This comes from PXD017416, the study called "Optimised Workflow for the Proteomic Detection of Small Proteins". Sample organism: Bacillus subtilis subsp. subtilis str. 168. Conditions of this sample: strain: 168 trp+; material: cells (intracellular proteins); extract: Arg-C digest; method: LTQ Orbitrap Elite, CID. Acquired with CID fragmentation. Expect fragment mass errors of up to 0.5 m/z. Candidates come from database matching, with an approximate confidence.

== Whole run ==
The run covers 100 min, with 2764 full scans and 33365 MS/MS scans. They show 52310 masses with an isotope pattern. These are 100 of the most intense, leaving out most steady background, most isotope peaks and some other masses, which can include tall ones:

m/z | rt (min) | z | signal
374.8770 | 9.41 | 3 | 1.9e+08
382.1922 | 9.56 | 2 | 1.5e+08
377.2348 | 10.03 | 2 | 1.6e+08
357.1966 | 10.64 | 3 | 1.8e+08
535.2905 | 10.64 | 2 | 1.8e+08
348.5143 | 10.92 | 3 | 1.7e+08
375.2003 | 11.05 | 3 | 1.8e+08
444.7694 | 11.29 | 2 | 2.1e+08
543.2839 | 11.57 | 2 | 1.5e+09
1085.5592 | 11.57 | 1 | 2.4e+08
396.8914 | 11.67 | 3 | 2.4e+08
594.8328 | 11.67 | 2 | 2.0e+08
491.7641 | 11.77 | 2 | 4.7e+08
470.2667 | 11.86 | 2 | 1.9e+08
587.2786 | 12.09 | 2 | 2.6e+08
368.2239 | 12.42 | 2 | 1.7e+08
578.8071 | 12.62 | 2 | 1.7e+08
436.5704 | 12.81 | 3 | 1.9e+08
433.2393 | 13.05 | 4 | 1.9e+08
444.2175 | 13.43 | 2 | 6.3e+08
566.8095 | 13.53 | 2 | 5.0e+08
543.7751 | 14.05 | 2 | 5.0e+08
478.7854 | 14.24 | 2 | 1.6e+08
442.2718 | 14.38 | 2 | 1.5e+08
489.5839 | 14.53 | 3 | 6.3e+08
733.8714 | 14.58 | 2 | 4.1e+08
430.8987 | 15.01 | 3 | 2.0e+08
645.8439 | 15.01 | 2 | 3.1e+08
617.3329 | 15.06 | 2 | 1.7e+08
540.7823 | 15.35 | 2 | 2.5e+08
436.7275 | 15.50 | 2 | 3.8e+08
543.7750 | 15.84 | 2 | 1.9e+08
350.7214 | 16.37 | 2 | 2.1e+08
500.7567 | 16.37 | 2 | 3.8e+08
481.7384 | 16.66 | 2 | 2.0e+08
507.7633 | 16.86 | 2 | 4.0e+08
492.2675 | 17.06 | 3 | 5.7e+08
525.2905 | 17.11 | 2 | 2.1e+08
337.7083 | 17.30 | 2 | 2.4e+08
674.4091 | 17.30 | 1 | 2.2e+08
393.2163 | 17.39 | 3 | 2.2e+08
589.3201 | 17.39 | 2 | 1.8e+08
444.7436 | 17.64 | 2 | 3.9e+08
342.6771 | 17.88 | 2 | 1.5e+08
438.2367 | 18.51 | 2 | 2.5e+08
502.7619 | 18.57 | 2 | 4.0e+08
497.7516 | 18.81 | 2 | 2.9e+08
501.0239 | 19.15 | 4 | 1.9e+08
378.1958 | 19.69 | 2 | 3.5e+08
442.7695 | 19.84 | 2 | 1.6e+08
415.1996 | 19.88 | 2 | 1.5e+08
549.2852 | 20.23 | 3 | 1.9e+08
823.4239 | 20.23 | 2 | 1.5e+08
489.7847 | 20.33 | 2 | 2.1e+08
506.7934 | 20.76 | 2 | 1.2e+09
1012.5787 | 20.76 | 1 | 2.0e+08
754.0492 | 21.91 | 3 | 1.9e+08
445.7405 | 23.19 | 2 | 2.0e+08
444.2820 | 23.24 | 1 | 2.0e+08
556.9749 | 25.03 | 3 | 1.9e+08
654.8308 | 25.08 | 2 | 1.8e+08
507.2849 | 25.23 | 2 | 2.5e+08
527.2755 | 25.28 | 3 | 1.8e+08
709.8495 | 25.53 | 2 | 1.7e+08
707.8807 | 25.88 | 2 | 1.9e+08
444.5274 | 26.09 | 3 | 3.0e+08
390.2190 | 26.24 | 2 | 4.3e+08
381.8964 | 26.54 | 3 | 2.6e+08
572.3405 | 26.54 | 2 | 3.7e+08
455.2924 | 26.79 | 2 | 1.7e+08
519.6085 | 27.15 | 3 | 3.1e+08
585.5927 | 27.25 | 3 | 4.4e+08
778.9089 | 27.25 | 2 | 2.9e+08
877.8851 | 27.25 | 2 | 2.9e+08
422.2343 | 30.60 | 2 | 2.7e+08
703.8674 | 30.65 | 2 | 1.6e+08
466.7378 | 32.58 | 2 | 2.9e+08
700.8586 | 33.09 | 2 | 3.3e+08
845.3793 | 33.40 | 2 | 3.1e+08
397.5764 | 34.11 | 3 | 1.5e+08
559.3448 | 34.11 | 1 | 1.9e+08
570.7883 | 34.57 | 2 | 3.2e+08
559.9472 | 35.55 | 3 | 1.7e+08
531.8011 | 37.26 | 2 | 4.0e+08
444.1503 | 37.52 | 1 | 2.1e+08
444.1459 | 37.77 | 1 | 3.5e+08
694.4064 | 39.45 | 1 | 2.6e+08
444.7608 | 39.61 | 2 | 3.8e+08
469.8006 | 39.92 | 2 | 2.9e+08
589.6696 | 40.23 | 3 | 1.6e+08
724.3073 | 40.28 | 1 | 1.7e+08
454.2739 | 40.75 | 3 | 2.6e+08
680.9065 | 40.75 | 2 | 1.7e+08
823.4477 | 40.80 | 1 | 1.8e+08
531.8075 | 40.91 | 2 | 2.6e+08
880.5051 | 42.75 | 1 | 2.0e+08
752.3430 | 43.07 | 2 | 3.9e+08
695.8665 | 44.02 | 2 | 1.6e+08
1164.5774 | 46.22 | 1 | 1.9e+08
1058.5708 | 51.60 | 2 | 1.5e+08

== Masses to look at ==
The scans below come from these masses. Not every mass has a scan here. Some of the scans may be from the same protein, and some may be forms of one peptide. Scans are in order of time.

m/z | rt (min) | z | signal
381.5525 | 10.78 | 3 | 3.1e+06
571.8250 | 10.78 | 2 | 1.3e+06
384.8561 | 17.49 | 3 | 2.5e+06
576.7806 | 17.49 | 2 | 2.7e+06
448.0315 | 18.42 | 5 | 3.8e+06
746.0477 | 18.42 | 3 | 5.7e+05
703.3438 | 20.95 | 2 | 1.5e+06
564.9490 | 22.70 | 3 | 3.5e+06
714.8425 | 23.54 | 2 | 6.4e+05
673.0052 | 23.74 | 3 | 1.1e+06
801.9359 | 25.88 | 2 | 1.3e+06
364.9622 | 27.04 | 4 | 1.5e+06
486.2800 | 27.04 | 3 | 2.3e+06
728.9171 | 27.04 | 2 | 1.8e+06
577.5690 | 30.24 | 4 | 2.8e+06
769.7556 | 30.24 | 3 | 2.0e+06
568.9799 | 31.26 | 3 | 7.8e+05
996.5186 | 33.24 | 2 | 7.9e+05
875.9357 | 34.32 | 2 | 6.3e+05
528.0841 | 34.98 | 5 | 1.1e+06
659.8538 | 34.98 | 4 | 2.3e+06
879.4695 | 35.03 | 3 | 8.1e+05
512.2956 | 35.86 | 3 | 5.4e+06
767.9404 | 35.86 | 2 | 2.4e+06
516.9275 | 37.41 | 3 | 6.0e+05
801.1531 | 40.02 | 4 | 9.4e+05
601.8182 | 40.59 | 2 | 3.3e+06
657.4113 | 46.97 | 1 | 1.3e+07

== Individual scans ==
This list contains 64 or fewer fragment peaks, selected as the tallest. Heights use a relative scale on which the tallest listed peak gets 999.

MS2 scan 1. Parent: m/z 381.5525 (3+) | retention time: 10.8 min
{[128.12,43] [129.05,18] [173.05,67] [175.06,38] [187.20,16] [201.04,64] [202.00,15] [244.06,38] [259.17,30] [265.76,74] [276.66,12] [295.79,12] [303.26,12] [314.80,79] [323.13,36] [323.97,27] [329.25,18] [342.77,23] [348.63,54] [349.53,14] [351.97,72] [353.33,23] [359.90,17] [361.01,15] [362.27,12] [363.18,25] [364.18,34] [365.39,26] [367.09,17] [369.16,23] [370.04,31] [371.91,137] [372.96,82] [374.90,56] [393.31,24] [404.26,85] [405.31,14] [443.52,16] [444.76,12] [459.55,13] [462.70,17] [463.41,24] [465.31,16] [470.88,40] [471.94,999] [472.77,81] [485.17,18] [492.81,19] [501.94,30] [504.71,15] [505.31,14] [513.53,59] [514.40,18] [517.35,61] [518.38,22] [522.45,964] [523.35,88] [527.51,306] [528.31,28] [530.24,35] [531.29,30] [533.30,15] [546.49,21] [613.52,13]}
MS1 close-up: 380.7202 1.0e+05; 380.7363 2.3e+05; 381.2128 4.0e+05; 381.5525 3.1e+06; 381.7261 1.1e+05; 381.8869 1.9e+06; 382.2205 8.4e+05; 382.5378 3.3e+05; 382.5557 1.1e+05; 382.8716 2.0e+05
Fragment assignments:
mz,ion
175.06,y1 +R
393.31,y3 +FA
530.24,y4 +H
471.94,y8^2
522.45,y9^2 +T
201.04,b2 +VT
371.91,b4 +GN
173.05,a2
Likeliest peptide: VTGNLKHFAR - 0.99

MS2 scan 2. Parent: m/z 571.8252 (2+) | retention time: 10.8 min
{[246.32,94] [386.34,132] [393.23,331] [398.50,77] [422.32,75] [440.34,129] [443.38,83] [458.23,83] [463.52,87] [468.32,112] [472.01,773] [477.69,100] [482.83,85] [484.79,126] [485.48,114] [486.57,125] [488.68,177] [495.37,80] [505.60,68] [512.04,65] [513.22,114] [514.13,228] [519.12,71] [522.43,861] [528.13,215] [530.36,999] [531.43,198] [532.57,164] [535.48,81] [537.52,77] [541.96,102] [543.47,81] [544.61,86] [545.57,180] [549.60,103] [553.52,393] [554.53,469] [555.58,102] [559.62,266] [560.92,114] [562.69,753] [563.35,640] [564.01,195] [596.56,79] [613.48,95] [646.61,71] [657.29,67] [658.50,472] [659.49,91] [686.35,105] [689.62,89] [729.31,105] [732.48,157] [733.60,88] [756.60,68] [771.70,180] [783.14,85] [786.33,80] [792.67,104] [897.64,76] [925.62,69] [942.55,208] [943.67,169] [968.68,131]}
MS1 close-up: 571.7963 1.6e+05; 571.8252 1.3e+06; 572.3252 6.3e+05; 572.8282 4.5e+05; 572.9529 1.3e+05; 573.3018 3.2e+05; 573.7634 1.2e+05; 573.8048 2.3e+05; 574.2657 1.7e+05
Same neutral mass as scan 1, at another charge and at about the same time. Recurring here: that scan's y3, y4, y8^2 and y9^2.
Fragment assignments:
mz,ion
246.32,y2 +AR
393.23,y3 +F
530.36,y4 +H
658.50,y5 +K
771.70,y6 +L
386.34,y6^2
443.38,y7^2 +N
942.55,y8 +G
472.01,y8^2
522.43,y9^2 +T
485.48,b5
613.48,b6 +K
897.64,b8 +HF
968.68,b9 +A
925.62,y8-NH3
468.32,b5-NH3
596.56,b6-NH3
732.48,b7-H2O
562.69,precursor-H2O^2
531.43,y4 13C
659.49,y5 13C
733.60,b7-H2O 13C
Likeliest peptide: VTGNLKHFAR - 0.99

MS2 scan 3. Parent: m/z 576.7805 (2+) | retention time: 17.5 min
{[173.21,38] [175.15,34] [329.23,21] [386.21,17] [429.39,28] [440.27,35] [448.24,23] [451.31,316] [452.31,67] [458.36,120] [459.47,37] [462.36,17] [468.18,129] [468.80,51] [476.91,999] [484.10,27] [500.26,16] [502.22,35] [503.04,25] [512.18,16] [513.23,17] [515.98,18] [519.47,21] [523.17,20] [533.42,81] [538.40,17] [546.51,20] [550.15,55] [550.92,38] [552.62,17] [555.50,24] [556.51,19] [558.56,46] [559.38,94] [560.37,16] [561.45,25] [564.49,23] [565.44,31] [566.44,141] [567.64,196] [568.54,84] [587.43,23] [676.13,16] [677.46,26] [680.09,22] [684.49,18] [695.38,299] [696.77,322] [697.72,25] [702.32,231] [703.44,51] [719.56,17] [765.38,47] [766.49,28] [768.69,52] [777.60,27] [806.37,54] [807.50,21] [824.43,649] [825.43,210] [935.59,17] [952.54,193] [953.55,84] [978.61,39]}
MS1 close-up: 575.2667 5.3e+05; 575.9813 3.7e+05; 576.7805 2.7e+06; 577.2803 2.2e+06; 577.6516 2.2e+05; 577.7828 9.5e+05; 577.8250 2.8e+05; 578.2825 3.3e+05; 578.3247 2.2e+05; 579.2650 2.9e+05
Fragment assignments:
mz,ion
175.15,y1 +R
451.31,y3 +FE
566.44,y4 +D
695.38,y5 +E
824.43,y6 +E
952.54,y7 +K
476.91,y7^2
533.42,y8^2 +L
329.23,b3 +SLK
458.36,b4 +E
587.43,b5 +E
702.32,b6 +D
978.61,b8 +FE
677.46,y5-H2O
806.37,y6-H2O
440.27,b4-H2O
173.21,a2
559.38,a5
567.64,precursor-H2O^2
452.31,y3 13C
459.47,b4 13C
703.44,b6 13C
807.50,y6-H2O 13C
825.43,y6 13C
953.55,y7 13C
Likeliest peptide: SLKEEDFER - 0.99

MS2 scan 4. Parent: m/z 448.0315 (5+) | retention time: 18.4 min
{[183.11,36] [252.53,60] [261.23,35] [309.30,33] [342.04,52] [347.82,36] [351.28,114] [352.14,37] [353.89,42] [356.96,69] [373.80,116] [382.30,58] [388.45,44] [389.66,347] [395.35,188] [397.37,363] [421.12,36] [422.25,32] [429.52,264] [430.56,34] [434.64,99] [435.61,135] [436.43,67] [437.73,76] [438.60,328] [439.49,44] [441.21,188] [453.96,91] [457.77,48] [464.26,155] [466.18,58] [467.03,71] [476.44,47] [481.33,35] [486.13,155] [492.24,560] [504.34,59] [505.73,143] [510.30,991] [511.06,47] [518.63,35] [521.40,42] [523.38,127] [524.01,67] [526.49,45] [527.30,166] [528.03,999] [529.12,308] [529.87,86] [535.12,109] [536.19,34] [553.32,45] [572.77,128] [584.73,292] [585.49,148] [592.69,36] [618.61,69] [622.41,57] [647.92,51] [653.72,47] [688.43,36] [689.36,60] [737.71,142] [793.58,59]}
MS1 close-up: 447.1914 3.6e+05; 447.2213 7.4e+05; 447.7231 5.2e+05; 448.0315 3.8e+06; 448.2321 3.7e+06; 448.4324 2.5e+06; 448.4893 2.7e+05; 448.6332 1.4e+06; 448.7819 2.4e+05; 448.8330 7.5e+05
Fragment assignments:
mz,ion
397.37,y7^2
527.30,y9^2 +FI
584.73,y10^2 +D
737.71,y13^2 +PAH
492.24,y13^3
572.77,y15^3 +LE
521.40,b5
395.35,b11^3
453.96,y8^2 or y12-H2O^3
535.12,b10^2 or y14^3
Likeliest peptide: KAPSHLEPAHDFISGSQMKR - 0.99

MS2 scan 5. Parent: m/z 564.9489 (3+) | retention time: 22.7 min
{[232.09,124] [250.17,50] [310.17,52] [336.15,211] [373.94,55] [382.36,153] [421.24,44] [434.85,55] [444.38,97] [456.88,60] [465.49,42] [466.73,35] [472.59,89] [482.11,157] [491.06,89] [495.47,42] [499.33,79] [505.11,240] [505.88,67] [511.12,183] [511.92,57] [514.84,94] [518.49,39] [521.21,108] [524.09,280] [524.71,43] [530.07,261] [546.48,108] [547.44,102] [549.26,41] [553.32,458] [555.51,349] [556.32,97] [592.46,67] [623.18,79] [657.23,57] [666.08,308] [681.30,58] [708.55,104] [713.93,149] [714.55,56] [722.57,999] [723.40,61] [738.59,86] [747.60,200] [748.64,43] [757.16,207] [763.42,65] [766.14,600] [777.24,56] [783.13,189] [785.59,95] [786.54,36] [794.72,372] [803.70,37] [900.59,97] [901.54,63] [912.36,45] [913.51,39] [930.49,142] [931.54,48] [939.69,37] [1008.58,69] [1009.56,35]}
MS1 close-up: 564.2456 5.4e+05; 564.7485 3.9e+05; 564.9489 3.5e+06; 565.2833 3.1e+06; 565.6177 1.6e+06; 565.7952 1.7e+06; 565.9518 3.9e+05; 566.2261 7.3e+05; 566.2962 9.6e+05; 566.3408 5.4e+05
Fragment assignments:
mz,ion
250.17,y3 +SGS
930.49,y9
747.60,y14^2
783.13,y15^2 +A
521.21,b5
763.42,b7 +LE
382.36,b7^2
592.46,b11^2
666.08,b12^2 +F
444.38,b12^3
722.57,b13^2 +I
482.11,b13^3
766.14,b14^2 +S
511.12,b14^3
794.72,b15^2 +G
232.09,y3-H2O
738.59,y14-H2O^2
757.16,b14-H2O^2
785.59,b15-H2O^2
530.07,b15^3 or y10^2
Likeliest peptide: KAPSHLEPAHDFISGS - 0.99

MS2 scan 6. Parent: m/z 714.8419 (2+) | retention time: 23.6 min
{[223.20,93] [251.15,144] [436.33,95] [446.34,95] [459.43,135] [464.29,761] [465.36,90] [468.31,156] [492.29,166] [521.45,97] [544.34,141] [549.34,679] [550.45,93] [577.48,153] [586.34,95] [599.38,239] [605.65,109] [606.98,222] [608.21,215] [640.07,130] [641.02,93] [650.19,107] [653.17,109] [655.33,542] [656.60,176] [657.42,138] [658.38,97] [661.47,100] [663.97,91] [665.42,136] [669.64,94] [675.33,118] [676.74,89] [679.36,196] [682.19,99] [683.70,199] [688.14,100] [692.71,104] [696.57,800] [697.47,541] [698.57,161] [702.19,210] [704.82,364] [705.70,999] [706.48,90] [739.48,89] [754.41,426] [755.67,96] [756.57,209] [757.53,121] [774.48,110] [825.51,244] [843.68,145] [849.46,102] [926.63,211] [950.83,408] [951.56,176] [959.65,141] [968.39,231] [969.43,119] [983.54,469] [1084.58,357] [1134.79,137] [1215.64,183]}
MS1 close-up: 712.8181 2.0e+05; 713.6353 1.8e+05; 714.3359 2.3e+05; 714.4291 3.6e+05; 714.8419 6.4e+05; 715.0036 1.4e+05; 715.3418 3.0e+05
Fragment assignments:
mz,ion
492.29,y4
655.33,y5 +Y
754.41,y6 +V
825.51,y7 +A
926.63,y8 +T
983.54,y9 +G
1084.58,y10 +T
1215.64,y11 +M
665.42,y12^2 +N
446.34,b4
675.33,b7 +GTA
774.48,b8 +V
586.34,b6-H2O
705.70,precursor-H2O^2
Likeliest peptide: VNMTGTAVYSETR - 0.99

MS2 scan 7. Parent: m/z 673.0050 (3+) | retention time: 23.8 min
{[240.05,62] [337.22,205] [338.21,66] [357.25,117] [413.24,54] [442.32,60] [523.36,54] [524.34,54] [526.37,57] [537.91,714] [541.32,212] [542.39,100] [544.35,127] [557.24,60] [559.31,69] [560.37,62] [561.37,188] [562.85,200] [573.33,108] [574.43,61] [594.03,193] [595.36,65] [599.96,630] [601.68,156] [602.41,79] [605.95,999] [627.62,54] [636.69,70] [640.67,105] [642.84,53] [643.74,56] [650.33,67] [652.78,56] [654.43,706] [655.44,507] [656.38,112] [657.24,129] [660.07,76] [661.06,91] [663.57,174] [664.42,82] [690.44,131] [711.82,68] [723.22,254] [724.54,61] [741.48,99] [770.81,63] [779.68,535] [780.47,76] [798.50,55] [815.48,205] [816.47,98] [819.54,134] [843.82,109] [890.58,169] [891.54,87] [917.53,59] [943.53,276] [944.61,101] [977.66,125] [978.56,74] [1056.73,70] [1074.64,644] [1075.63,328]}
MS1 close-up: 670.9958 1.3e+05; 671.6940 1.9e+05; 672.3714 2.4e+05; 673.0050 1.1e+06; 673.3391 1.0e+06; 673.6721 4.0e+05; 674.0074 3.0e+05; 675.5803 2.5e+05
Fragment assignments:
mz,ion
561.37,y4
690.44,y5 +E
819.54,y6 +E
890.58,y7 +A
977.66,y8 +S
1074.64,y9 +P
537.91,y9^2
723.22,y12^2 +NQK
779.68,y13^2 +L
843.82,y14^2 +K
562.85,y14^3
605.95,y15^3 +E
573.33,b5
815.48,b7 +NQ
943.53,b8 +K
599.96,b11^2 +PSA
357.25,y3-H2O
544.35,y4-NH3
442.32,b4-H2O
798.50,b7-NH3
816.47,b7 13C
891.54,y7 13C
944.61,b8 13C
978.56,y8 13C
1075.63,y9 13C
Likeliest peptide: SDEKLNQKPSAEEWSIR - 0.99

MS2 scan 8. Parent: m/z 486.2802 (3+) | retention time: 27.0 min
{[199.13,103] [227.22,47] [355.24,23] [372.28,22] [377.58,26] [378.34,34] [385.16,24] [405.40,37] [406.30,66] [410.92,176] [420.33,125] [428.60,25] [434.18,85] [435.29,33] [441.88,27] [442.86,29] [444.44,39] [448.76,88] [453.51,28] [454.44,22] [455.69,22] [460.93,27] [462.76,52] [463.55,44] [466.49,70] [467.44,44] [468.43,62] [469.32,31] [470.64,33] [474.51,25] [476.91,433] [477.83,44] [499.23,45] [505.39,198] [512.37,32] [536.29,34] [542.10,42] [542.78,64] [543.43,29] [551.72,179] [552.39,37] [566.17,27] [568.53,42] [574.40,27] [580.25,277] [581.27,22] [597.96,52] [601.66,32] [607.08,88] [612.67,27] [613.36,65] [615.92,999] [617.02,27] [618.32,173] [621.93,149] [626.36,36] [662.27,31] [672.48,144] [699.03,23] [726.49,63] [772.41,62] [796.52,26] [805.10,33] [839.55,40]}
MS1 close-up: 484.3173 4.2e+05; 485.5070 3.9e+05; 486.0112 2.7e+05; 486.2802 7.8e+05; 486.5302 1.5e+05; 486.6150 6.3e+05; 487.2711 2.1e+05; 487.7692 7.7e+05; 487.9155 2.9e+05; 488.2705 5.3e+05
Fragment assignments:
mz,ion
434.18,y4
505.39,y5 +A
618.32,y6 +I
551.72,y10^2
615.92,y11^2 +K
410.92,y11^3
672.48,y12^2 +I
448.76,y12^3
227.22,b2 +II
355.24,b3 +K
839.55,b7
420.33,b7^2
476.91,b8^2 +I
607.08,y11-H2O^2
199.13,a2
435.29,y4 13C
Likeliest peptide: IIKEAFHIATTGR - 0.99

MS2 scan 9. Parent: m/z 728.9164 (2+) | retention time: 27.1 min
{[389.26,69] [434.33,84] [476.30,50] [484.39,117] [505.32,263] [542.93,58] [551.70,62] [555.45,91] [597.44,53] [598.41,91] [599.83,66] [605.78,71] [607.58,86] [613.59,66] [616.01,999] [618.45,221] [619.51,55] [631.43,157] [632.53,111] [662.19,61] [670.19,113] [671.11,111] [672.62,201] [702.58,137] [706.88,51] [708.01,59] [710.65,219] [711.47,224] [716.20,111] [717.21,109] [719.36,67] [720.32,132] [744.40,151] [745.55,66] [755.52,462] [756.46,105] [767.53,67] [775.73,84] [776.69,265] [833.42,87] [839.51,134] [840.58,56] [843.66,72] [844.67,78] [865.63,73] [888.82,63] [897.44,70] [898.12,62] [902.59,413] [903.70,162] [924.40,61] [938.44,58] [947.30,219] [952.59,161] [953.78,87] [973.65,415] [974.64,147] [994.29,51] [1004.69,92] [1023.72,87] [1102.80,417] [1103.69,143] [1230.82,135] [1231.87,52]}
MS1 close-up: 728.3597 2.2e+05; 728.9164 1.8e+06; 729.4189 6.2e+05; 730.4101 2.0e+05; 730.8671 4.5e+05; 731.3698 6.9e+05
Same neutral mass as scan 8, in a different charge state and at about the same time. The peaks in common include scan 8's b7, y4, y5, y6, y11^2 and y12^2.
Fragment assignments:
mz,ion
434.33,y4
505.32,y5 +A
618.45,y6 +I
755.52,y7 +H
902.59,y8 +F
973.65,y9 +A
1102.80,y10 +E
1230.82,y11 +K
616.01,y11^2
672.62,y12^2 +I
484.39,b4
555.45,b5 +A
702.58,b6 +F
839.51,b7 +H
952.59,b8 +I
1023.72,b9 +A
619.51,y6 13C
756.46,y7 13C
840.58,b7 13C
903.70,y8 13C
953.78,b8 13C
974.64,y9 13C
1103.69,y10 13C
1231.87,y11 13C
Likeliest peptide: IIKEAFHIATTGR - 0.99

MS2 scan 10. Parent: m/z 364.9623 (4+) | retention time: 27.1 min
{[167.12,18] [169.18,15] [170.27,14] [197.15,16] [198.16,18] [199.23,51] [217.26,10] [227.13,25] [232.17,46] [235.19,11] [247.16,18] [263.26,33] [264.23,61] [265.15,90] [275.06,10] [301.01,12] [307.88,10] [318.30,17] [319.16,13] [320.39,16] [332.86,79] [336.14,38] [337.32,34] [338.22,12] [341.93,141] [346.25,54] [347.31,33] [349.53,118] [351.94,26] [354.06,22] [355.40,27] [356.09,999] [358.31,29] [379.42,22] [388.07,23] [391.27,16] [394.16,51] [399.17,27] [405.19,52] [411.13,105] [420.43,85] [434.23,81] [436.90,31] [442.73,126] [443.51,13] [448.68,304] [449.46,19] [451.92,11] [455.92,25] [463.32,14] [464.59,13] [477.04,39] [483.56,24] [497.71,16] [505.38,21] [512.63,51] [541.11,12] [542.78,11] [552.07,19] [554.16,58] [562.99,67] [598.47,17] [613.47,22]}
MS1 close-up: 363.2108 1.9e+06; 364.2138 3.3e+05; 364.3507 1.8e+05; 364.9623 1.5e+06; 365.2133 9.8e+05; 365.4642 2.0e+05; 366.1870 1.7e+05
Same neutral mass as scan 8, at another charge and at about the same time. Shared peaks include scan 8's b2, b3, b7^2, y4, y5 and y12^3.
Fragment assignments:
mz,ion
232.17,y2 +GR
434.23,y4 +TT
505.38,y5 +A
448.68,y12^3
227.13,b2 +II
355.40,b3 +K
420.43,b7^2
341.93,b9^3 +IA
562.99,b10^2 +T
613.47,b11^2 +T
199.23,a2
411.13,y11^3 or b7-H2O^2
442.73,y8-H2O^2 or y12-H2O^3
Likeliest peptide: IIKEAFHIATTGR - 0.99

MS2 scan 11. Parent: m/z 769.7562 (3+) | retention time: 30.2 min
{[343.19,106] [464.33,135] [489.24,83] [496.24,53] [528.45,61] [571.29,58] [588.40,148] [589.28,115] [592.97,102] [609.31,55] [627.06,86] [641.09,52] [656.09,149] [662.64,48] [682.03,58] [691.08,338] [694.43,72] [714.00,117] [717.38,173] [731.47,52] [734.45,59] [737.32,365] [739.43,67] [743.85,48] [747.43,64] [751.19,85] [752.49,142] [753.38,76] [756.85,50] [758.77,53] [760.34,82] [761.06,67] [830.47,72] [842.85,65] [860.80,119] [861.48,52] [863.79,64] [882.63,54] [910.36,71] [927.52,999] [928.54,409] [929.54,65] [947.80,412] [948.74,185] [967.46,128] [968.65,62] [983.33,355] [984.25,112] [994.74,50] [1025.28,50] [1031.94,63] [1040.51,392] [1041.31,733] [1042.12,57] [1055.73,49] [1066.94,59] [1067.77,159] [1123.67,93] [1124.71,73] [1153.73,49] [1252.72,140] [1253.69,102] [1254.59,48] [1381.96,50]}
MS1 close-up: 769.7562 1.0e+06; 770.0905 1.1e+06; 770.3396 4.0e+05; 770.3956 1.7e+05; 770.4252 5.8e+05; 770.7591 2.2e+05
Fragment assignments:
mz,ion
489.24,y4
588.40,y5 +V
717.38,y6 +E
830.47,y7 +L
927.52,y8 +P
464.33,y8^2
1055.73,y9 +K
528.45,y9^2
592.97,y10^2 +E
714.00,y12^2 +IE
947.80,y16^2
983.33,y17^2 +A
656.09,y17^3
1040.51,y18^2 +D
343.19,b3 +VKD
752.49,b7
994.74,b9 +EI
1123.67,b10 +E
1252.72,b11 +E
627.06,b11^2
691.08,b12^2 +K
739.43,b13^2 +P
860.80,b15^2 +LE
571.29,y5-NH3
734.45,b7-H2O
682.03,b12-H2O^2
753.38,b7 13C
928.54,y8 13C
1124.71,b10 13C
1253.69,b11 13C
Likeliest peptide: VKDAPIKEIEEKPLEVAQDR - 0.99

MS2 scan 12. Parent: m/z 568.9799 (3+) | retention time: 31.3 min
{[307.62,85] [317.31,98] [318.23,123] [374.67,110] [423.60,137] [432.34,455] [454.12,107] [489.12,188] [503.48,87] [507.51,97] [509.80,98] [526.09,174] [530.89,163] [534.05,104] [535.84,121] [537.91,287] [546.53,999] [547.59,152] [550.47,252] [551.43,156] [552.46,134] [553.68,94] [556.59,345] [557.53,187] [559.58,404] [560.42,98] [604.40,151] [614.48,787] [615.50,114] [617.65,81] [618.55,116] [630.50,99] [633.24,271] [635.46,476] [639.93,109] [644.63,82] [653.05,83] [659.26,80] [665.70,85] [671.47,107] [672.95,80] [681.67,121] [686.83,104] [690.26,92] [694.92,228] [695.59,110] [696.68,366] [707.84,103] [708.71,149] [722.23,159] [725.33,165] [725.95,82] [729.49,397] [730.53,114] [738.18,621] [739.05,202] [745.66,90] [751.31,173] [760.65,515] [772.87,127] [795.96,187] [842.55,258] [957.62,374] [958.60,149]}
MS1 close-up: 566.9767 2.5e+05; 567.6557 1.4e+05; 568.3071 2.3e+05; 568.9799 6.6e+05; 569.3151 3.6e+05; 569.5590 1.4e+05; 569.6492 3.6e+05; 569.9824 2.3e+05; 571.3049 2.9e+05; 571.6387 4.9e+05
Fragment assignments:
mz,ion
317.31,y3 +IGK
614.48,y6 +PAE
729.49,y7 +D
842.55,y8 +I
957.62,y9 +D
535.84,y10^2 +I
604.40,y11^2 +H
639.93,y12^2 +A
696.68,y13^2 +I
760.65,y14^2 +K
795.96,y15^2 +A
635.46,b6
318.23,b6^2
432.34,b8^2 +ID
489.12,b9^2 +I
546.53,b10^2 +D
630.50,b12^2 +PA
694.92,b13^2 +E
615.50,y6 13C
958.60,y9 13C
Likeliest peptide: NAKIAHIDIDPAEIGK - 0.99

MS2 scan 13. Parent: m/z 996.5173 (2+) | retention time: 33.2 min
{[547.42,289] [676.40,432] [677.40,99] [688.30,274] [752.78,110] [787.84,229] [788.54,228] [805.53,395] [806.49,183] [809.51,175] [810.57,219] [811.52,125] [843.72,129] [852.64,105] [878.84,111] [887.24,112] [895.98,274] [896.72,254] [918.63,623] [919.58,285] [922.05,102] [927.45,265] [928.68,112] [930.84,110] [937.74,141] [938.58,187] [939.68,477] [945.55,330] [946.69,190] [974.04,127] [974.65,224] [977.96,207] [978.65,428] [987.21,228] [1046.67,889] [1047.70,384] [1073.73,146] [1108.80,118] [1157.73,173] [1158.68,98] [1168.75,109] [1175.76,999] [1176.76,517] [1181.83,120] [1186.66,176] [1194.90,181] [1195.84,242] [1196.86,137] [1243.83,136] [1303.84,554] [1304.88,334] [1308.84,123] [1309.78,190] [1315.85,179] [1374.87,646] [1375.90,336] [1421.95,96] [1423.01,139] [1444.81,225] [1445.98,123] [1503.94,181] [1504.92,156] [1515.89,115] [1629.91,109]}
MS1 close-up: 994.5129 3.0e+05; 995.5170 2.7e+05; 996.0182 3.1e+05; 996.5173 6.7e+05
Fragment assignments:
mz,ion
547.42,y5
676.40,y6 +E
805.53,y7 +E
918.63,y8 +L
1046.67,y9 +K
1175.76,y10 +E
1303.84,y11 +K
1374.87,y12 +A
1503.94,y13 +E
752.78,y13^2
852.64,y15^2 +EA
939.68,y17^2 +SS
945.55,b9
1073.73,b10 +K
1186.66,b11 +L
1315.85,b12 +E
1444.81,b13 +E
1515.89,b14 +A
1157.73,y10-H2O
927.45,b9-H2O
1168.75,b11-H2O
688.30,b7 or y12^2
987.21,precursor-H2O^2
677.40,y6 13C
806.49,y7 13C
919.58,y8 13C
946.69,b9 13C
1047.70,y9 13C
1158.68,y10-H2O 13C
1176.76,y10 13C
1304.88,y11 13C
1375.90,y12 13C
1445.98,b13 13C
1504.92,y13 13C
Likeliest peptide: ISSEAEAKEKLEEALTSR selected as M+1 - 0.99

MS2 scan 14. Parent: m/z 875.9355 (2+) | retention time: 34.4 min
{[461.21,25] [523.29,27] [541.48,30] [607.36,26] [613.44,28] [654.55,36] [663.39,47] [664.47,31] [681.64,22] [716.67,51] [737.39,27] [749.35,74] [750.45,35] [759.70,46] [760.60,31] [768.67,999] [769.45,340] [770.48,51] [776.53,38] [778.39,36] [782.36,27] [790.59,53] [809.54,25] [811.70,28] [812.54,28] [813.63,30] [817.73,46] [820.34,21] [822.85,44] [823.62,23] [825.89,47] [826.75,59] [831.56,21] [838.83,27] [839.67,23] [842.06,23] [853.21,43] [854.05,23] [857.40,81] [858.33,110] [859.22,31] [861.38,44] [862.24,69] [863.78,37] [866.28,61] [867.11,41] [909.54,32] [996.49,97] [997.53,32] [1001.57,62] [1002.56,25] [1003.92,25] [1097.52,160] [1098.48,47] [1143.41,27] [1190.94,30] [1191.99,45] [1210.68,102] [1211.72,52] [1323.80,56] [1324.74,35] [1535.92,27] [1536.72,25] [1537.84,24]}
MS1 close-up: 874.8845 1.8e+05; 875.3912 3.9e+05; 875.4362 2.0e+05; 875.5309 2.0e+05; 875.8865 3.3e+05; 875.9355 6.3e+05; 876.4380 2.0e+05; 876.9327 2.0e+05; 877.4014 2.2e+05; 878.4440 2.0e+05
Fragment assignments:
mz,ion
461.21,y4
663.39,y6 +SD
778.39,y7 +D
909.54,y8 +M
996.49,y9 +S
1097.52,y10 +T
1210.68,y11 +L
1323.80,y12 +L
541.48,b6
654.55,b7 +L
523.29,b6-H2O
737.39,b8-H2O
997.53,y9 13C
1098.48,y10 13C
1211.72,y11 13C
1324.74,y12 13C
Likeliest peptide: GAGEILLTSMDSDGEKK - 0.99

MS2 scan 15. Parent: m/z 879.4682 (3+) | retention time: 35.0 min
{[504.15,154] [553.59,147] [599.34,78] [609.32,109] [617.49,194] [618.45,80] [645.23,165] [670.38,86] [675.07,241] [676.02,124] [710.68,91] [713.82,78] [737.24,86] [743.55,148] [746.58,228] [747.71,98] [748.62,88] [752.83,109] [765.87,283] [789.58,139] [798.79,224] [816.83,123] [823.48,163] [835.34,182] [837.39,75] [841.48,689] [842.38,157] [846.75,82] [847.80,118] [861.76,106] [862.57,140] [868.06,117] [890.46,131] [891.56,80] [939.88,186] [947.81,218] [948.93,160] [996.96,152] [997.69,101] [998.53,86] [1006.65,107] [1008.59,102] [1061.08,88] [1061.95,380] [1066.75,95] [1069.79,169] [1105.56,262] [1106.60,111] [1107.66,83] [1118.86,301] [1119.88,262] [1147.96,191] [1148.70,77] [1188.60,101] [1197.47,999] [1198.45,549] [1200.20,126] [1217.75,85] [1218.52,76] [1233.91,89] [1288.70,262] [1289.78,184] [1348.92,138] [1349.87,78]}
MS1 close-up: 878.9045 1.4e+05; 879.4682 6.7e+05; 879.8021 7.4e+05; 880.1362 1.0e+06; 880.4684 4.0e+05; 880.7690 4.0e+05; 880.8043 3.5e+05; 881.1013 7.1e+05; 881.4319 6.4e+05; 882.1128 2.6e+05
Fragment assignments:
mz,ion
1066.75,y10
1348.92,y13 +PGK
675.07,y13^2
710.68,y14^2 +A
947.81,y18^2
996.96,y19^2 +V
1233.91,y23^2
743.55,b7
890.46,b8 +F
1217.75,b11 +PMV
609.32,b11^2
1288.70,b12 +A
645.23,b12^2
939.88,b18^2
1069.79,b20^2 +EM
1118.86,b21^2 +V
1147.96,b22^2 +G
1197.47,b23^2 +V
841.48,b24^3 +K
891.56,b8 13C
1289.78,b12 13C
1349.87,y13 13C
Likeliest peptide: VASEEKVFPMVAPGKGLHEMVGVKP - 0.99

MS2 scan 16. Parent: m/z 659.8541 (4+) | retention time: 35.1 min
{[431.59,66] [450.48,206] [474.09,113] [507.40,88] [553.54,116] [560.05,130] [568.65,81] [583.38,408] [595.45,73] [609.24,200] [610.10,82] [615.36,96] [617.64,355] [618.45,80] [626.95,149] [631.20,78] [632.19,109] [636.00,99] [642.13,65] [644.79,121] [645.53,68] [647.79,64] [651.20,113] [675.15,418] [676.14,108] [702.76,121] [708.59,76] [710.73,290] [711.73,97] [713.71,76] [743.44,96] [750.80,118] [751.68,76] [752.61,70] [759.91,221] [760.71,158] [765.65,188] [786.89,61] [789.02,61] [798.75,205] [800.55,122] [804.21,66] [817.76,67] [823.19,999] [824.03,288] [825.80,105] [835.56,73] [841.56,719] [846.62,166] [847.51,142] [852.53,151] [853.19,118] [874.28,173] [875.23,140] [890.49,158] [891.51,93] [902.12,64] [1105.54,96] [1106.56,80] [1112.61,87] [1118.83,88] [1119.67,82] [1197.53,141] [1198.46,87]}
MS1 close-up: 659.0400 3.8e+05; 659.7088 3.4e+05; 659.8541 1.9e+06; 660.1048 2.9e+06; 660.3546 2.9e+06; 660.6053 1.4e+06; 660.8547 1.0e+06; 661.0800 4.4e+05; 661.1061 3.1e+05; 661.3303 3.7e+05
Same neutral mass as scan 15, at another charge and at about the same time. The peaks in common include scan 15's b7, b8, b12^2, b24^3, y13^2 and y14^2.
Fragment assignments:
mz,ion
675.15,y13^2
450.48,y13^3
710.73,y14^2 +A
474.09,y14^3
759.91,y15^2 +V
825.80,y16^2 +M
874.28,y17^2 +P
583.38,y17^3
632.19,y18^3 +F
823.19,y23^3
846.62,y24^3 +A
743.44,b7
890.49,b8 +F
560.05,b10^2 +PM
644.79,b12^2 +VA
765.65,b22^3
841.56,b24^3 +VK
636.00,b12-H2O^2
891.51,b8 13C
Likeliest peptide: VASEEKVFPMVAPGKGLHEMVGVKP - 0.99

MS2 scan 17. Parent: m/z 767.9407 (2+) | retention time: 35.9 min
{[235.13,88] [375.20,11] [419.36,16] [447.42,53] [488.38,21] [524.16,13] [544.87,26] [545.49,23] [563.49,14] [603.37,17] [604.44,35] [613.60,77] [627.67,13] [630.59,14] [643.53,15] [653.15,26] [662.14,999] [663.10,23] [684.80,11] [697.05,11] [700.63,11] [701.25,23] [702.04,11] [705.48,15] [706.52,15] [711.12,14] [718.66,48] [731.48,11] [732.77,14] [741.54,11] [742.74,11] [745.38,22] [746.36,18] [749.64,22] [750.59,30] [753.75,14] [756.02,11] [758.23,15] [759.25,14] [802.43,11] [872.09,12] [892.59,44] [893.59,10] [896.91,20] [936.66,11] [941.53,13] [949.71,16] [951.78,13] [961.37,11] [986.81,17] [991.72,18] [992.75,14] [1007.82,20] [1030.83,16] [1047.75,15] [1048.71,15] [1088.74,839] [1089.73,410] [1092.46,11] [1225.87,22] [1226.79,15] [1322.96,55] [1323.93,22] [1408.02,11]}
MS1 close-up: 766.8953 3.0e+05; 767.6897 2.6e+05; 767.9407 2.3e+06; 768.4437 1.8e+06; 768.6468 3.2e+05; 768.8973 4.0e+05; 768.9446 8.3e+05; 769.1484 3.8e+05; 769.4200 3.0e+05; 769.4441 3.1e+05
Fragment assignments:
mz,ion
488.38,y4
892.59,y7 +FQE
1088.74,y9 +PV
544.87,y9^2
1225.87,y10 +H
613.60,y10^2
1322.96,y11 +P
662.14,y11^2
718.66,y12^2 +L
447.42,b4
604.44,y10-H2O^2
653.15,y11-H2O^2
893.59,y7 13C
1089.73,y9 13C
1226.79,y10 13C
1323.93,y11 13C
Likeliest peptide: VLPHPVFQELTVR - 0.99

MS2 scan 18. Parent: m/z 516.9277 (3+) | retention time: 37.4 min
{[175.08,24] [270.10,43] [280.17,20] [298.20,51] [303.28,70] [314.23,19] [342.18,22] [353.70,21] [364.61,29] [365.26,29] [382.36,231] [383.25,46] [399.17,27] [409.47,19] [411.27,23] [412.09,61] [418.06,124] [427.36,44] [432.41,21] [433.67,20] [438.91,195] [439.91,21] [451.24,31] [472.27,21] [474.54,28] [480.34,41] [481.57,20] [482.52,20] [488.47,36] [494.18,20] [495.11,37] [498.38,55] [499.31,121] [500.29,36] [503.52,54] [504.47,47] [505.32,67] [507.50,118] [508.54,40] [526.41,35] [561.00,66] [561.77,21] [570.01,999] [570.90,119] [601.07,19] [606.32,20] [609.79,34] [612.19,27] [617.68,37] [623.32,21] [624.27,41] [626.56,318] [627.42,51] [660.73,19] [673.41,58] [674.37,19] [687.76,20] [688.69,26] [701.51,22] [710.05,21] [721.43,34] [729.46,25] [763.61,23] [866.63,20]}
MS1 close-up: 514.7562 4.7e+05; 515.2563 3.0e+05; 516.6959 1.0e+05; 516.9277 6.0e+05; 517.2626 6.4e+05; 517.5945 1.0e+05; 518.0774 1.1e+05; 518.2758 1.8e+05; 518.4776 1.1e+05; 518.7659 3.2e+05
Fragment assignments:
mz,ion
175.08,y1 +R
303.28,y2 +K
432.41,y3 +E
763.61,y6 +GHH
382.36,y6^2
438.91,y7^2 +I
570.01,y9^2 +DF
626.56,y10^2 +I
418.06,y10^3
298.20,b2 +(-17.03)-QW
411.27,b3 +I
526.41,b4 +D
673.41,b5 +F
674.37,b5 13C
Likeliest peptide: (-17.03)-QWIDFIGHHEKR - 0.99

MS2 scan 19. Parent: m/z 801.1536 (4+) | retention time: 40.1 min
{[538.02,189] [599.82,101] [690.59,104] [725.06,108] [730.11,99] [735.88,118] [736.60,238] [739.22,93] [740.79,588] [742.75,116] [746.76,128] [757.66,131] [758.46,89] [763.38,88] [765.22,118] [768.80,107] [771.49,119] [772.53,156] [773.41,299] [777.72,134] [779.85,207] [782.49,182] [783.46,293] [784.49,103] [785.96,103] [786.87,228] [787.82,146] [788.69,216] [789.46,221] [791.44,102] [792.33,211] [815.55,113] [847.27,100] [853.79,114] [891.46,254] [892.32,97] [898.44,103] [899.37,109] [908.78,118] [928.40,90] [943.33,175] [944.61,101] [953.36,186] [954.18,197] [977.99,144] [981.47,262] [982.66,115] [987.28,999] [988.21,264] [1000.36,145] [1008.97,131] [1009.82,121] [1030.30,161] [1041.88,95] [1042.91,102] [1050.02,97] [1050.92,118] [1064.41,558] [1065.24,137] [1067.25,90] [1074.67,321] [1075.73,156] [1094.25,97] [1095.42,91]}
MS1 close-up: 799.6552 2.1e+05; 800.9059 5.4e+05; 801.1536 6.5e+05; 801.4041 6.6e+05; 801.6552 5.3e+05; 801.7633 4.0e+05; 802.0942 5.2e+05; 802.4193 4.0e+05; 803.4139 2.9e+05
Fragment assignments:
mz,ion
1074.67,y9
779.85,y13^2
987.28,y25^3
773.41,b6
1064.41,b18^2
1075.73,y9 13C
Likeliest peptide: LETWNELKGLSDEKLNQ(+0.98)KPSAEEWSIR - 0.45; or LETWNELKGLSDEKLN(+0.98)QKPSAEEWSIR - 0.35; or LETWN(+0.98)ELKGLSDEKLNQKPSAEEWSIR - 0.05
The fragments leave the site open.

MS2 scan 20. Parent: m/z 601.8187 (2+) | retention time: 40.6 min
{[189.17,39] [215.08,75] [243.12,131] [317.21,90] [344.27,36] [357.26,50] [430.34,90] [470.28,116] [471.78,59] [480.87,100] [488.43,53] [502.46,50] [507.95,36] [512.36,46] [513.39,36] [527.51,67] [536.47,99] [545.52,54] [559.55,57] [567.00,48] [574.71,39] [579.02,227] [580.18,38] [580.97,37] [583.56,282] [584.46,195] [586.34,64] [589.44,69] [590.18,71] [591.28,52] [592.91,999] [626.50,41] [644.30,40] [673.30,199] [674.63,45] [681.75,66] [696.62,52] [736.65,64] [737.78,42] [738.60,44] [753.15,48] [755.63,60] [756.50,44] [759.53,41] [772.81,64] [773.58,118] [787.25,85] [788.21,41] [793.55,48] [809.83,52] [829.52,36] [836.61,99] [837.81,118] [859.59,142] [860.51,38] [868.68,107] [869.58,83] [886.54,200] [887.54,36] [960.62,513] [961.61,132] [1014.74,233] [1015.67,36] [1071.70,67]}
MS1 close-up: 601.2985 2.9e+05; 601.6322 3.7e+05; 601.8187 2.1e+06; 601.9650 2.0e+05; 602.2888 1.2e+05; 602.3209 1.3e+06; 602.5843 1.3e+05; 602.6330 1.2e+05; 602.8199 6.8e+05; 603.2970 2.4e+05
Fragment assignments:
mz,ion
189.17,y2 +GL
317.21,y3 +K
430.34,y4 +L
559.55,y5 +E
673.30,y6 +N
859.59,y7 +W
960.62,y8 +T
480.87,y8^2
545.52,y9^2 +E
243.12,b2 +LE
344.27,b3 +T
644.30,b5 +WN
773.58,b6 +E
886.54,b7 +L
1014.74,b8 +K
512.36,b4-H2O
626.50,b5-H2O
868.68,b7-H2O
502.46,a4
536.47,b9^2 or y9-H2O^2
592.91,precursor-H2O^2
860.51,y7 13C
887.54,b7 13C
961.61,y8 13C
1015.67,b8 13C
Likeliest peptide: LETWNELKGL - 0.99

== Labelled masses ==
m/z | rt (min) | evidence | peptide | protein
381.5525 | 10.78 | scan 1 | VTGNLKHFAR | ilvB
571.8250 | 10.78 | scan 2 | VTGNLKHFAR | ilvB
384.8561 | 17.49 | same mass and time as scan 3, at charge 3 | SLKEEDFER | yuaE
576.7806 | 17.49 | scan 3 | SLKEEDFER | yuaE
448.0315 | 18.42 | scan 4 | KAPSHLEPAHDFISGSQMKR | yuaE
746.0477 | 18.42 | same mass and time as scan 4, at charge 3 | KAPSHLEPAHDFISGSQMKR | yuaE
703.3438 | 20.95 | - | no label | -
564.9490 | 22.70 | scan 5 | KAPSHLEPAHDFISGS | yuaE
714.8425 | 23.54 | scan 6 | VNMTGTAVYSETR | yfhB
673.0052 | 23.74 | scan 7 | SDEKLNQKPSAEEWSIR | yuaE
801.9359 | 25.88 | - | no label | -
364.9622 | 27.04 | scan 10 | IIKEAFHIATTGR | ilvB
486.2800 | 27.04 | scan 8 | IIKEAFHIATTGR | ilvB
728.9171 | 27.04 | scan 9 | IIKEAFHIATTGR | ilvB
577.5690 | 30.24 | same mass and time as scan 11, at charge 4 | VKDAPIKEIEEKPLEVAQDR | yuaE
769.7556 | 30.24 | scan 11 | VKDAPIKEIEEKPLEVAQDR | yuaE
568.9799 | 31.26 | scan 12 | NAKIAHIDIDPAEIGK | ilvB
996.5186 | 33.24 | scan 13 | ISSEAEAKEKLEEALTSR selected as M+1 | ilvB
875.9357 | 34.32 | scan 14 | GAGEILLTSMDSDGEKK | hisF
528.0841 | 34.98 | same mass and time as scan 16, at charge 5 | VASEEKVFPMVAPGKGLHEMVGVKP | ilvB
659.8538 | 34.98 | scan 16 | VASEEKVFPMVAPGKGLHEMVGVKP | ilvB
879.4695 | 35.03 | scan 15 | VASEEKVFPMVAPGKGLHEMVGVKP | ilvB
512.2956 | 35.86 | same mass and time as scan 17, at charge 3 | VLPHPVFQELTVR | yuaE
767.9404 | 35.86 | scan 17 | VLPHPVFQELTVR | yuaE
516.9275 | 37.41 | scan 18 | (-17.03)-QWIDFIGHHEKR | yuaE
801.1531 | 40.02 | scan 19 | LETWNELKGLSDEKLNQ(+0.98)KPSAEEWSIR (site uncertain) | yuaE
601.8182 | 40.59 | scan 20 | LETWNELKGL | yuaE
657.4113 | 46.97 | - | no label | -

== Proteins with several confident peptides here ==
- Scans 1, 2, 8, 9, 10, 12, 13, 15 and 16: 5 peptides of Acetolactate synthase large subunit (ilvB, P37251). These scans cover residues 154-166, 298-323, 524-541 and 550-574 of its 574 residues.
- Scans 3, 4, 5, 7, 11, 17, 18, 19 and 20: 9 peptides of Uncharacterized protein YuaE (yuaE, O32078). These scans cover residues 9-35, 56-75, 80-99 and 114-147 of its 162 residues.